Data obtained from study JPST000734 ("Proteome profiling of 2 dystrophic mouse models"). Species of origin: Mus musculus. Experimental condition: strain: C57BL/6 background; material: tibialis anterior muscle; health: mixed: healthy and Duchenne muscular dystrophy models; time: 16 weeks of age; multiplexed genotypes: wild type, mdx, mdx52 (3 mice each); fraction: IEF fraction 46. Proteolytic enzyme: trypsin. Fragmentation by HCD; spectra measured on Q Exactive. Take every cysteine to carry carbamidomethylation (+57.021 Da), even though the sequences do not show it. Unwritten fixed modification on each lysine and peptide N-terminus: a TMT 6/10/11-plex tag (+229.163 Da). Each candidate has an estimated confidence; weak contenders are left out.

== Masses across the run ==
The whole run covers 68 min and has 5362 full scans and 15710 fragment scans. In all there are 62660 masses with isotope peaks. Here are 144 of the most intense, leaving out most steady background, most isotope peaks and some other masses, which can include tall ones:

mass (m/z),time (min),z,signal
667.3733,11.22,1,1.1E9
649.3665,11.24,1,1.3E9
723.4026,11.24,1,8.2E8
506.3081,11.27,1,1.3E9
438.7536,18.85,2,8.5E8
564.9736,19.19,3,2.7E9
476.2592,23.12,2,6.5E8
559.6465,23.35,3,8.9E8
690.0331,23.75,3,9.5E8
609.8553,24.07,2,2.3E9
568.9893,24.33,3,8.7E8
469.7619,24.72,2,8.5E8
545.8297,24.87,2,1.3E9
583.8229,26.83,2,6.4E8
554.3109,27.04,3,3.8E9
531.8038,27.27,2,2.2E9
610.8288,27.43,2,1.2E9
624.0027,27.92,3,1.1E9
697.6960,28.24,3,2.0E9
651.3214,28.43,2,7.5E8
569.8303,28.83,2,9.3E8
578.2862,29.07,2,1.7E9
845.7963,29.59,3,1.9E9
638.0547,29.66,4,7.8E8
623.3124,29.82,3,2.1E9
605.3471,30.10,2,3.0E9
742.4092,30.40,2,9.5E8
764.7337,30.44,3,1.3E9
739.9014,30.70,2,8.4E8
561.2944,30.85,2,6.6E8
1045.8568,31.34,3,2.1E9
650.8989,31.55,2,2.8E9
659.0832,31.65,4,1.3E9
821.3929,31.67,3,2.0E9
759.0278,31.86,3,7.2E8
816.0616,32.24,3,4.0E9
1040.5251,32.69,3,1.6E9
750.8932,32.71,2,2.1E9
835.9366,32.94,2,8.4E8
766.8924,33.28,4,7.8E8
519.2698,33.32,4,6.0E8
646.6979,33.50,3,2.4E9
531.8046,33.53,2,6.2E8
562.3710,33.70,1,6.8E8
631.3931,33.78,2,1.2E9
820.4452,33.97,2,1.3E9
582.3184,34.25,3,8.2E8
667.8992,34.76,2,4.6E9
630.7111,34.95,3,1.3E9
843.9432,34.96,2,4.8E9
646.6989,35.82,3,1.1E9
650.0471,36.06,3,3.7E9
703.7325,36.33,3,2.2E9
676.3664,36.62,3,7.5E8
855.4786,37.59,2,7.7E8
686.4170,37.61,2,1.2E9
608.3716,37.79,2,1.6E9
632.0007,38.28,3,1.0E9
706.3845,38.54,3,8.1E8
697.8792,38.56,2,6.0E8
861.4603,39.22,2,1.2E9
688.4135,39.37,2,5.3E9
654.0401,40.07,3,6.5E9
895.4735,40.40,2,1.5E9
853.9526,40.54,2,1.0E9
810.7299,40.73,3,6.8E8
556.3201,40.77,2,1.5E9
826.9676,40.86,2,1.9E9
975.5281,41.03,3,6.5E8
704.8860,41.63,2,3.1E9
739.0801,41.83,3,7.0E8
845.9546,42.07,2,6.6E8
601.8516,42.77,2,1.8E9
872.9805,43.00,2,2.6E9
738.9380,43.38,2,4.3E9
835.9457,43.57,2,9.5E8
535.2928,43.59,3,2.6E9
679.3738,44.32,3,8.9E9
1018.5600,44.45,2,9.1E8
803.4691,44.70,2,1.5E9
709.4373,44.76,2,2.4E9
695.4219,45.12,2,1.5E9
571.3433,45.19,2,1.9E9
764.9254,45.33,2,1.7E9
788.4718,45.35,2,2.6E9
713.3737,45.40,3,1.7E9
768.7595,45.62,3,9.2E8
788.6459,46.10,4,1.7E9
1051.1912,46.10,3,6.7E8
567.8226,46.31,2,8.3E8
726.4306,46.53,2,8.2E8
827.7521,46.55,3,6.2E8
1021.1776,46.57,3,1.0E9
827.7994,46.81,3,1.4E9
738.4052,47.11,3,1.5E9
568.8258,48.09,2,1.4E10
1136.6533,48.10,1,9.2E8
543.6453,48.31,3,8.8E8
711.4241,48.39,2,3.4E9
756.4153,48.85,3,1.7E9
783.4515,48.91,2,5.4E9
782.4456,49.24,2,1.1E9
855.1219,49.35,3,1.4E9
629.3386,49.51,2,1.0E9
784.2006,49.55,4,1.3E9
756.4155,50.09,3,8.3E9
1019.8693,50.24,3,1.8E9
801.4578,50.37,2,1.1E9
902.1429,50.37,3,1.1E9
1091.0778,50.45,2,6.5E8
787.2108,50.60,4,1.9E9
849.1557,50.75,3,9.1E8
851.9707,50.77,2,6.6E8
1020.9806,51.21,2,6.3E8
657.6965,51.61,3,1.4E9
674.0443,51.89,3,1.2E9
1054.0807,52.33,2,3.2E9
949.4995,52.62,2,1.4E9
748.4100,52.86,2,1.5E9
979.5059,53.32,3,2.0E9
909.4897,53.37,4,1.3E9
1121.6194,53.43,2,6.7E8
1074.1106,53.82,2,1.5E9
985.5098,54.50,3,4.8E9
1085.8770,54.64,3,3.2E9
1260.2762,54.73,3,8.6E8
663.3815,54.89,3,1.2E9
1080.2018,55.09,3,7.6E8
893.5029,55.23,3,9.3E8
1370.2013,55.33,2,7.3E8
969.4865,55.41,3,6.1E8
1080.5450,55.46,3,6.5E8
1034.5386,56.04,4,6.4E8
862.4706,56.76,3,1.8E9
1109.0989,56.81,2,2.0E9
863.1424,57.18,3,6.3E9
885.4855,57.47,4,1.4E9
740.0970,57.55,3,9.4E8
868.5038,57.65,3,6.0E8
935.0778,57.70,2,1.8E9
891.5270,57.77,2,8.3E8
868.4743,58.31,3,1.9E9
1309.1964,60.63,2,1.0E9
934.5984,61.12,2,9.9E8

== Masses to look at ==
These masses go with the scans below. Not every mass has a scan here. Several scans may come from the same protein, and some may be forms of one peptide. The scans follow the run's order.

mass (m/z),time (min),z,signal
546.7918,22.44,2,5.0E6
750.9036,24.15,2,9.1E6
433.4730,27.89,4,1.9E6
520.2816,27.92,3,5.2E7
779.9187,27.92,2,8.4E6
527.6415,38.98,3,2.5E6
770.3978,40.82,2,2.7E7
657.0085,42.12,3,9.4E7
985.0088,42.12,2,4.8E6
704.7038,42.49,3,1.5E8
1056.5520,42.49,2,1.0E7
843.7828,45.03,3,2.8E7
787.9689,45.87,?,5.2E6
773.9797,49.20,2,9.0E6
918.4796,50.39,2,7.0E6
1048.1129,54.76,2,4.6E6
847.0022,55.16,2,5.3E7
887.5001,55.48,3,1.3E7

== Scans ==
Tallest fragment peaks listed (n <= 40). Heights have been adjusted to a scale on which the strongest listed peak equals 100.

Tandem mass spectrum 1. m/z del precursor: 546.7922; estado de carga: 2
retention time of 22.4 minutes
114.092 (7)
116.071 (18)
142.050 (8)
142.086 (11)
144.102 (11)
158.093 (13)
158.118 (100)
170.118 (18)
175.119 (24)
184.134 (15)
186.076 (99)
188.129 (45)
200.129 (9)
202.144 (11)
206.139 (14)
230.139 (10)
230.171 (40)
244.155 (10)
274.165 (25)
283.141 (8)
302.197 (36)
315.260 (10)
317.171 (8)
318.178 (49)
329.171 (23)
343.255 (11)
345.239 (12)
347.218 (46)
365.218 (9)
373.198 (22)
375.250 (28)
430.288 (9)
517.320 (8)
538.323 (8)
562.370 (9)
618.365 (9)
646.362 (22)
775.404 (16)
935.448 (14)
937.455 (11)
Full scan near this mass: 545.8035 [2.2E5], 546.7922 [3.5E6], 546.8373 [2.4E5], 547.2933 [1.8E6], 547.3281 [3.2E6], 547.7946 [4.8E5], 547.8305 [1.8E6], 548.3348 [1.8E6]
Assignments: y1 +R at 175.119, y2 +E(me) at 318.178, b1 +I at 343.255, b2 +S at 430.288, b3 +S at 517.320, b4 +E at 646.362, b5 +E at 775.404, y1-NH3 at 158.093, a1 at 315.260, a4 at 618.365, whole tag at 230.171
Top hit: ISSEEE(me)R 0.90
Source protein: MICOS complex subunit Mic19 (Chchd3, Q9CRB9)

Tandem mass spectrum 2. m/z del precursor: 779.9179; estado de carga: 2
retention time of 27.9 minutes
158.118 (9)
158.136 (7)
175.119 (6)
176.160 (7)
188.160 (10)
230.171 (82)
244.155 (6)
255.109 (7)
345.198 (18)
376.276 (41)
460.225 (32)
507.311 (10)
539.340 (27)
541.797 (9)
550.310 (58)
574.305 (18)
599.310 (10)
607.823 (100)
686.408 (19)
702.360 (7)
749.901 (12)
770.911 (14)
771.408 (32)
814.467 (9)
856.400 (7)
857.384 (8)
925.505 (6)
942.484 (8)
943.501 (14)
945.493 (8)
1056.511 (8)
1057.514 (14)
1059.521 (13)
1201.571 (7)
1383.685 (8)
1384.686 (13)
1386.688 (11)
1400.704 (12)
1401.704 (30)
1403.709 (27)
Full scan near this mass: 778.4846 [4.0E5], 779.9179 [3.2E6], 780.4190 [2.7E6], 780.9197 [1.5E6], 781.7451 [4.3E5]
Assignments: y1 +K at 376.276, y2 +Y at 539.340, y3 +F at 686.408, y4 +Q at 814.467, y6++ +RE at 550.310, y7++ +D at 607.823, b1 +D at 345.198, b2 +D at 460.225, y5-H2O at 925.505, y6-NH3++ at 541.797, b5-NH3 at 856.400, precursor-H2O++ at 770.911, precursor-NH3++ at 771.408, whole tag at 230.171
Top hit: DDREQFYK 0.99
Source protein: Ubiquitin-conjugating enzyme E2 G2 (Ube2g2, P60605)

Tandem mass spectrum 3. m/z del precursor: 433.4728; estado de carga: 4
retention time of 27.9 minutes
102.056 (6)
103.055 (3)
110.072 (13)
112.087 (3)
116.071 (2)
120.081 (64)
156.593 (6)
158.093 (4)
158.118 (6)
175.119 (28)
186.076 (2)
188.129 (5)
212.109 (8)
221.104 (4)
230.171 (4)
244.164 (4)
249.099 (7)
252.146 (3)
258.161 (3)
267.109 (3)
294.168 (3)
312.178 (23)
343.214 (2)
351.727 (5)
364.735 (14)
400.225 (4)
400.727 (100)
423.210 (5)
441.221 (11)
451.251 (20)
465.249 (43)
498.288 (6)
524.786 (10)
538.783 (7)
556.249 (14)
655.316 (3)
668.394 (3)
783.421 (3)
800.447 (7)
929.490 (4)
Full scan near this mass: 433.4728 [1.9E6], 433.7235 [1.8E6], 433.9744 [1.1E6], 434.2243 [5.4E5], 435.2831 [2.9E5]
Assignments: y1 +R at 175.119, y2 +H at 312.178, y2++ at 156.593, y3 +E at 441.221, y4 +D at 556.249, y5 +V at 655.316, b2++ +RE at 258.161, b4++ +LG at 343.214, b5 +D at 800.447, b5++ at 400.727, b6 +E at 929.490, b6++ at 465.249, b7++ +F at 538.783, y1-NH3 at 158.093, y2-H2O at 294.168, y3-H2O at 423.210, y3-H2O++ at 212.109, b2-NH3 at 498.288, b4-NH3 at 668.394, b5-NH3 at 783.421, int. EH-H2O at 249.099, int. EH at 267.109, Imm-E at 102.056, Imm-H at 110.072, Imm-R-NH3 at 112.087, Imm-F at 120.081, whole tag at 230.171
Top hit: RELGDEFVDEHR 0.99
Source protein: Fibronectin type III and SPRY domain-containing protein 2 (Fsd2, Q8BZ52)

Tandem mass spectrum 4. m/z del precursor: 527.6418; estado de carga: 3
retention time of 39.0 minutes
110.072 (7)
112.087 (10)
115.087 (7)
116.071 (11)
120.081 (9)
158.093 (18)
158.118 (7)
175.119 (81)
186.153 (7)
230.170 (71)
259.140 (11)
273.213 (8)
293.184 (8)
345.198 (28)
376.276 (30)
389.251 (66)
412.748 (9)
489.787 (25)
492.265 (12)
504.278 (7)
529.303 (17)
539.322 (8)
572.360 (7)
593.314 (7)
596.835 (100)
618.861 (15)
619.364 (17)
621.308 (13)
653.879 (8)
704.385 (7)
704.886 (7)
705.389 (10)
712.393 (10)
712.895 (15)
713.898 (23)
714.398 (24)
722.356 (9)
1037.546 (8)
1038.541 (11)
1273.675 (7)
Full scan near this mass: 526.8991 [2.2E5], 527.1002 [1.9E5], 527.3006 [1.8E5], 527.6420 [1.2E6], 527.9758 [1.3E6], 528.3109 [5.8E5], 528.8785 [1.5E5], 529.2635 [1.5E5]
Assignments: y1 +R at 175.119, y3 +LT at 389.251, y4 +D at 504.278, y8++ at 618.861, b1 +D at 345.198, b2 +F at 492.265, b3 +E at 621.308, b4++ +K at 489.787, b5++ +V at 539.322, b6++ +D at 596.835, y1-NH3 at 158.093, y2-NH3 at 259.140, a3 at 593.314, int. KVD at 572.360, Imm-R-NH3 at 112.087, Imm-F at 120.081, whole tag at 230.170, y8++ iso1 at 619.364
Top hit: DFEKVDLTR 0.99
Source protein: Ketohexokinase (Khk, P97328)

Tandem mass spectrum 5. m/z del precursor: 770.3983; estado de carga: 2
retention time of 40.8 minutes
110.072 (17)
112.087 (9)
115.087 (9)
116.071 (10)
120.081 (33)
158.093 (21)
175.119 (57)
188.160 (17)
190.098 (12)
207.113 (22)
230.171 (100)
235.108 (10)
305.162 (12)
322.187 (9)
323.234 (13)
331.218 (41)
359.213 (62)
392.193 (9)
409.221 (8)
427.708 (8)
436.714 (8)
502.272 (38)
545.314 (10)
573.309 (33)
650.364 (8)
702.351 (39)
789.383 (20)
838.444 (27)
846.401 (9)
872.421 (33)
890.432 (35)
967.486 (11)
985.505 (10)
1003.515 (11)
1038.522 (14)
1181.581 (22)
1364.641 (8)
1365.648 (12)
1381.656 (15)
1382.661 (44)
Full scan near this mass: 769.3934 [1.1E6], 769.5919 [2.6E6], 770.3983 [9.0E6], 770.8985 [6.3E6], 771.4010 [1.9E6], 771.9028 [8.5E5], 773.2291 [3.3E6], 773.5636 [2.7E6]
Assignments: y1 +R at 175.119, y2 +F at 322.187, y3 +S at 409.221, y5 +LQ at 650.364, y7 +ST at 838.444, y8 +E at 967.486, y9 +A at 1038.522, y10 +E(me) at 1181.581, b1 +E at 359.213, b2 +E(me) at 502.272, b3 +A at 573.309, b4 +E at 702.351, b5 +S at 789.383, b6 +T at 890.432, b7 +L at 1003.515, y1-NH3 at 158.093, y2-NH3 at 305.162, y3-NH3 at 392.193, b6-H2O at 872.421, b7-H2O at 985.505, a1 at 331.218, a3 at 545.314, int. SF-CO at 207.113, int. SF at 235.108, Imm-R-NH3 at 112.087, Imm-F at 120.081, whole tag at 230.171
Top hit: EE(me)AESTLQSFR 0.90
Source protein: Vimentin (Vim, P20152)

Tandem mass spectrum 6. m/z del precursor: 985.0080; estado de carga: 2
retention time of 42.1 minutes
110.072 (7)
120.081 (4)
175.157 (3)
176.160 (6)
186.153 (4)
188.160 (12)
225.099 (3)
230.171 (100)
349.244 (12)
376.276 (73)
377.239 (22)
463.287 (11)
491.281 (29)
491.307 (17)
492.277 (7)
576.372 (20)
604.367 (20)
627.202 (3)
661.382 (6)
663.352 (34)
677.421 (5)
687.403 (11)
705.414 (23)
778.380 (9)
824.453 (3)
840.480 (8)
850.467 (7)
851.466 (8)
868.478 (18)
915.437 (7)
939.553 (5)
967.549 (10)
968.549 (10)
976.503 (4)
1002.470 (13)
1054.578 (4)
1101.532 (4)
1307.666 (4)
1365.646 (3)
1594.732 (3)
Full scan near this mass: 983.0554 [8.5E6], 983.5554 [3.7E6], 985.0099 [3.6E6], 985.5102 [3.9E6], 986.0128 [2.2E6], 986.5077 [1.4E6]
Assignments: y1 +K at 376.276, y2 +D at 491.307, y4 +GD at 663.352, y5 +D at 778.380, y6 +H at 915.437, y7 +S at 1002.470, y8 +V at 1101.532, y10 +TY at 1365.646, b1 +F at 377.239, b2 +N at 491.281, b3 +L at 604.367, b4 +T at 705.414, b5 +Y at 868.478, b6 +V at 967.549, b7 +S at 1054.578, b4-H2O at 687.403, b5-H2O at 850.467, a1 at 349.244, a2 at 463.287, a3 at 576.372, a4 at 677.421, a5 at 840.480, a6 at 939.553, precursor-NH3++ at 976.503, int. SH at 225.099, Imm-H at 110.072, Imm-F at 120.081, whole tag at 230.171, b6 iso1 at 968.549
Top hit: FNLTYVSHDGDDK 0.99
Source protein: Threonine--tRNA ligase 1, cytoplasmic (Tars1, Q9D0R2)

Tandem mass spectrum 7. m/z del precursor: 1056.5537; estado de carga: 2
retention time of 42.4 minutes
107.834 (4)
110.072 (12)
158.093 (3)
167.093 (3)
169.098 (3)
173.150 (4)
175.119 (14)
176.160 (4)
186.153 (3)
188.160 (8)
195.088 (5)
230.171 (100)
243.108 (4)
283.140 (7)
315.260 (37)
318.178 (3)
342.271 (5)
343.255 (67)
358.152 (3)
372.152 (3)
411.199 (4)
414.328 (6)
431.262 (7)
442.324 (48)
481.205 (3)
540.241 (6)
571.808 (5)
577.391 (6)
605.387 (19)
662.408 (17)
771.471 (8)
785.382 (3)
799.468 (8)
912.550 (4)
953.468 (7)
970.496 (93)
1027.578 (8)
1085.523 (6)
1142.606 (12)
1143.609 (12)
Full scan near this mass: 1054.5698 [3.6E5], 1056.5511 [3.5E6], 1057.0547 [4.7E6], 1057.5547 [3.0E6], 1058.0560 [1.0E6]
Assignments: y1 +R at 175.119, y2 +E(me) at 318.178, y3 +I at 431.262, y8 at 970.496, y9 +D at 1085.523, b1 +I at 343.255, b2 +V at 442.324, b3 +Y at 605.387, b4 +G at 662.408, b5 +H at 799.468, b6 +L at 912.550, b7 +D at 1027.578, b8 +D at 1142.606, b8++ at 571.808, y1-NH3 at 158.093, y6-NH3 at 785.382, y8-NH3 at 953.468, a1 at 315.260, a2 at 414.328, a3 at 577.391, a5 at 771.471, int. GH-CO at 167.093, int. PA at 169.098, int. GH at 195.088, int. NQ at 243.108, int. PAN at 283.140, int. YGH at 358.152, int. NQE at 372.152, int. PANQ at 411.199, int. HLDD at 481.205, int. PANQE at 540.241, Imm-H at 110.072, whole tag at 230.171, b8 iso1 at 1143.609
Top hit: IVYGHLDDPANQEIE(me)R 0.90
Source protein: Aconitate hydratase, mitochondrial (Aco2, Q99KI0)

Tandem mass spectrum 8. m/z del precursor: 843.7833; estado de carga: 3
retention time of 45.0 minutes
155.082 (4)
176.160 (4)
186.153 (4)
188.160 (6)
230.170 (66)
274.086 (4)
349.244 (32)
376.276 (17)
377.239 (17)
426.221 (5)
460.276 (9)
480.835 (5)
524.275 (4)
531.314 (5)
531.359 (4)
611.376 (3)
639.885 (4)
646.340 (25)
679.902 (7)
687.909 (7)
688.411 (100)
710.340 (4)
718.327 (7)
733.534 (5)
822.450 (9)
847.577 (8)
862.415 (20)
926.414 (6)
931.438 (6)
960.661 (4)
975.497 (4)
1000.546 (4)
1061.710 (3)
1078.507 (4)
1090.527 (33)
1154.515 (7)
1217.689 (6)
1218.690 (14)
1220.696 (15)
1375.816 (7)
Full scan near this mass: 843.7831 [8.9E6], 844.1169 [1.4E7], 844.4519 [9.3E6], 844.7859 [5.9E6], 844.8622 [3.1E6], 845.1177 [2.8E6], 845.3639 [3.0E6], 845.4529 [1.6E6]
Assignments: y1 +K at 376.276, y2 +K at 733.534, y3 +N at 847.577, y4 +L at 960.661, y4++ at 480.835, y5 +T at 1061.710, y5++ at 531.359, y6++ +C at 611.376, y7++ +G at 639.885, y8 +P at 1375.816, y8++ at 688.411, b1 +F at 377.239, b2 +M(ox) at 524.275, b4 +AD at 710.340, b6 +TD at 926.414, b8 +LD at 1154.515, y8-NH3++ at 679.902, b2-CH4SO at 460.276, b3-CH4SO at 531.314, b4-CH4SO at 646.340, b6-CH4SO at 862.415, b7-CH4SO at 975.497, b8-CH4SO at 1090.527, a1 at 349.244, precursor-CH4SO+++ at 822.450, int. PG at 155.082, whole tag at 230.170
Top hit: FM(ox)ADTDLDPGCTLNKK 0.99
Source protein: Threonine--tRNA ligase 1, cytoplasmic (Tars1, Q9D0R2)

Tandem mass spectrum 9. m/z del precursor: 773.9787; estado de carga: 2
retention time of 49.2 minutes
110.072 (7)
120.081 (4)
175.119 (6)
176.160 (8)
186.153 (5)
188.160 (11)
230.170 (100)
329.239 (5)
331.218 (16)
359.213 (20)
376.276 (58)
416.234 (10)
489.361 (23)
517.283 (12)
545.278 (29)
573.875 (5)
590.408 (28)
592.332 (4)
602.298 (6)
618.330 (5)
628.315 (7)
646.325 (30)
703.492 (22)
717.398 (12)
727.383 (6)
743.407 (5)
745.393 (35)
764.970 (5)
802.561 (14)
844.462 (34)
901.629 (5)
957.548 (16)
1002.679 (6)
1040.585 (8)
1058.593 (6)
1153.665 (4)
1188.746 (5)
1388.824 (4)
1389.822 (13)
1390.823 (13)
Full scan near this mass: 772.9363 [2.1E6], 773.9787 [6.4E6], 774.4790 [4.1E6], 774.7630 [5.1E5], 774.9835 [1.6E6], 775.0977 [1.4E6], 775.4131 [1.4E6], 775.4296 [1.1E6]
Assignments: y1 +K at 376.276, y2 +L at 489.361, y3 +T at 590.408, y4 +L at 703.492, y5 +V at 802.561, y6 +V at 901.629, y7 +T at 1002.679, y9 +GE at 1188.746, b1 +E at 359.213, b2 +G at 416.234, b3 +E at 545.278, b4 +T at 646.325, b5 +V at 745.393, b6 +V at 844.462, b7 +L at 957.548, b8 +T at 1058.593, b4-H2O at 628.315, b5-H2O at 727.383, b8-H2O at 1040.585, b9-H2O at 1153.665, a1 at 331.218, a3 at 517.283, a4 at 618.330, a5 at 717.398, precursor-H2O++ at 764.970, whole tag at 230.170
Top hit: EGETVVLTLK 0.99
Source protein: U4/U6.U5 tri-snRNP-associated protein 1 (Sart1, Q9Z315)

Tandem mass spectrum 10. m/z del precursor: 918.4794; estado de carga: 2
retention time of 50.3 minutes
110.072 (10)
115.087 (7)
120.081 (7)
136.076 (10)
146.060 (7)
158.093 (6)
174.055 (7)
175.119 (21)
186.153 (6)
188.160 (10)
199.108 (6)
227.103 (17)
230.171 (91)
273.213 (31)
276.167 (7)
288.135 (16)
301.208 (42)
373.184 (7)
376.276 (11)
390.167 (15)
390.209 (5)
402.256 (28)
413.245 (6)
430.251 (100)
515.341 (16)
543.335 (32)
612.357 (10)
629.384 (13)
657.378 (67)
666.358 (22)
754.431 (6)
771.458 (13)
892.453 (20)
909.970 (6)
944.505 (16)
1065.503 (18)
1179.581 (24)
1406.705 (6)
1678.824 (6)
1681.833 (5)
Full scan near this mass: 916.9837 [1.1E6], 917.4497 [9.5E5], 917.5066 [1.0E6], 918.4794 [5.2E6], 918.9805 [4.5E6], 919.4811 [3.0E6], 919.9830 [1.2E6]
Assignments: y1 +R at 175.119, y2 +T at 276.167, y3 +N at 390.209, y5 +YI at 666.358, y7 +PE at 892.453, y9 +PW(kyn) at 1179.581, y11 +LN at 1406.705, b1 +A at 301.208, b2 +E at 430.251, b3 +L at 543.335, b4 +N at 657.378, b5 +P at 754.431, b6 +W(kyn) at 944.505, y1-NH3 at 158.093, y3-NH3 at 373.184, y8-NH3 at 1065.503, a1 at 273.213, a2 at 402.256, a3 at 515.341, a4 at 629.384, precursor-NH3++ at 909.970, int. PE-CO at 199.108, int. PE at 227.103, int. PW(kyn) at 288.135, int. PEY at 390.167, Imm-Y at 136.076, whole tag at 230.171
Top hit: AELNPW(kyn)PEYINTR 0.90
Source protein: Threonine--tRNA ligase 1, cytoplasmic (Tars1, Q9D0R2)

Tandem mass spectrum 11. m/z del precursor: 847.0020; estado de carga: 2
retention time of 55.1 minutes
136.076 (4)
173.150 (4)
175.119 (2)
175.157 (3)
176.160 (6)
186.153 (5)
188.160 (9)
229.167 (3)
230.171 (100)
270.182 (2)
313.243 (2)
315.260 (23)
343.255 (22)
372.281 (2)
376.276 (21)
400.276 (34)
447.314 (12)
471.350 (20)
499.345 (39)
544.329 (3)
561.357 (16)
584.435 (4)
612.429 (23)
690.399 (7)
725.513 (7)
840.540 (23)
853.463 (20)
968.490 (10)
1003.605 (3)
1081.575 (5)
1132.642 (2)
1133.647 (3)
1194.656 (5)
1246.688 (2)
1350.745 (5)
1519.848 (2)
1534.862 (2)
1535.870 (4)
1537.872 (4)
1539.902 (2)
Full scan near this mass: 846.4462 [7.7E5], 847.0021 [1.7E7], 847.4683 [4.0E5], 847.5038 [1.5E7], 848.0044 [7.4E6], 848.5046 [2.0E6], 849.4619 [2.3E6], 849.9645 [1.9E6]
Assignments: y1 +K at 376.276, y2 +A at 447.314, y3 +N at 561.357, y4 +E at 690.399, y5 +Y at 853.463, y6 +D at 968.490, y7 +L at 1081.575, y8 +L at 1194.656, y10 +GV at 1350.745, b1 +I at 343.255, b2 +G at 400.276, b3 +V at 499.345, b4 +L at 612.429, b5 +L at 725.513, b6 +D at 840.540, b7 +Y at 1003.605, b8 +E at 1132.642, b9 +N at 1246.688, y3-NH3 at 544.329, a1 at 315.260, a2 at 372.281, a3 at 471.350, a4 at 584.435, int. GVL at 270.182, Imm-Y at 136.076, whole tag at 230.171, b8 iso1 at 1133.647
Top hit: IGVLLDYENAK 0.99
Source protein: Fibronectin type III and SPRY domain-containing protein 2 (Fsd2, Q8BZ52)

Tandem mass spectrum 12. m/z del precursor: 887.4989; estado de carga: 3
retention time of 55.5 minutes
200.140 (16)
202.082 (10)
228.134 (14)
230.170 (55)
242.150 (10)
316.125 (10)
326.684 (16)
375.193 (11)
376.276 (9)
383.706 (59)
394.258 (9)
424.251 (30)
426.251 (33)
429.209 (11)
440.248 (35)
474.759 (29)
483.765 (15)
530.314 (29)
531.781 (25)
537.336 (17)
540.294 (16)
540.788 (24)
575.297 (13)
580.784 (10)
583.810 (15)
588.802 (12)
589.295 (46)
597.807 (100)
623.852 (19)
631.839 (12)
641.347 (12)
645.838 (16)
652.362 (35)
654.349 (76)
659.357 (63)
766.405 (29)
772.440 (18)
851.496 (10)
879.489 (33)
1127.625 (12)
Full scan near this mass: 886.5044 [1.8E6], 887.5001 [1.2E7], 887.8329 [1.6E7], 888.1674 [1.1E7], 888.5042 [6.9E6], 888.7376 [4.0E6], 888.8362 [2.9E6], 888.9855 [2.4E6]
Assignments: y1 +K at 376.276, y3 +N(-nh3)G at 530.314, y4 +E at 659.357, y5 +I at 772.440, y9 at 1127.625, b2 +GH at 424.251, b3 +L at 537.336, b4 +D at 652.362, b4++ at 326.684, b5 +N at 766.405, b5++ at 383.706, b6 +I at 879.489, b6++ at 440.248, b7++ +S at 483.765, b8++ +N at 540.788, b9++ +N at 597.807, b10++ +L at 654.349, y4-H2O at 641.347, b5-NH3++ at 375.193, b7-H2O++ at 474.759, b8-H2O++ at 531.781, b9-H2O++ at 588.802, b9-NH3++ at 589.295, b10-NH3++ at 645.838, a6 at 851.496, int. NI-CO at 200.140, int. SN at 202.082, int. NI at 228.134, int. IGA at 242.150, int. SNN at 316.125, int. NISN at 429.209, whole tag at 230.170
Top hit: GHLDNISNNLLIGAINIEN(-nh3)GK 0.75; else none of these 0.25
Source protein: Aconitate hydratase, mitochondrial (Aco2, Q99KI0), if the peptide is right

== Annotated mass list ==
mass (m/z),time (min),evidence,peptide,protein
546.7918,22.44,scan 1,ISSEEE(me)R,Chchd3
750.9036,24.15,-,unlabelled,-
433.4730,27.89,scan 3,RELGDEFVDEHR,Fsd2
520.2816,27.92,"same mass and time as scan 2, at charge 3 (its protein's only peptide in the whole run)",DDREQFYK,Ube2g2 (rests on one peptide)
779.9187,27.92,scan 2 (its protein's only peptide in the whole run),DDREQFYK,Ube2g2 (rests on one peptide)
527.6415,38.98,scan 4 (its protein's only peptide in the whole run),DFEKVDLTR,Khk (rests on one peptide)
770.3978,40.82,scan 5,EE(me)AESTLQSFR,Vim
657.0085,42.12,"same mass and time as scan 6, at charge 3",FNLTYVSHDGDDK,Tars1
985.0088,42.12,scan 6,FNLTYVSHDGDDK,Tars1
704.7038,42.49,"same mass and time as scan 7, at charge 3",IVYGHLDDPANQEIE(me)R,Aco2
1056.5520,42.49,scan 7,IVYGHLDDPANQEIE(me)R,Aco2
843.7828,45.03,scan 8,FM(ox)ADTDLDPGCTLNKK,Tars1
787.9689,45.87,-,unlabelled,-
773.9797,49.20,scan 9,EGETVVLTLK,Sart1
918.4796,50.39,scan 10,AELNPW(kyn)PEYINTR,Tars1
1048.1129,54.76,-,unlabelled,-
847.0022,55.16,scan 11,IGVLLDYENAK,Fsd2
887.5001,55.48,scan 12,GHLDNISNNLLIGAINIEN(-nh3)GK (uncertain),"Aco2, if the peptide is right"

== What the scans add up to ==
- Scans 3 and 11: 2 peptides of Fibronectin type III and SPRY domain-containing protein 2 (Fsd2, Q8BZ52). These scans cover residues 55-66 and 656-666 of its 716 residues.
- Scans 6, 8 and 10: 3 peptides of Threonine--tRNA ligase 1, cytoplasmic (Tars1, Q9D0R2). These scans cover residues 44-56, 570-582 and 645-660 of its 722 residues.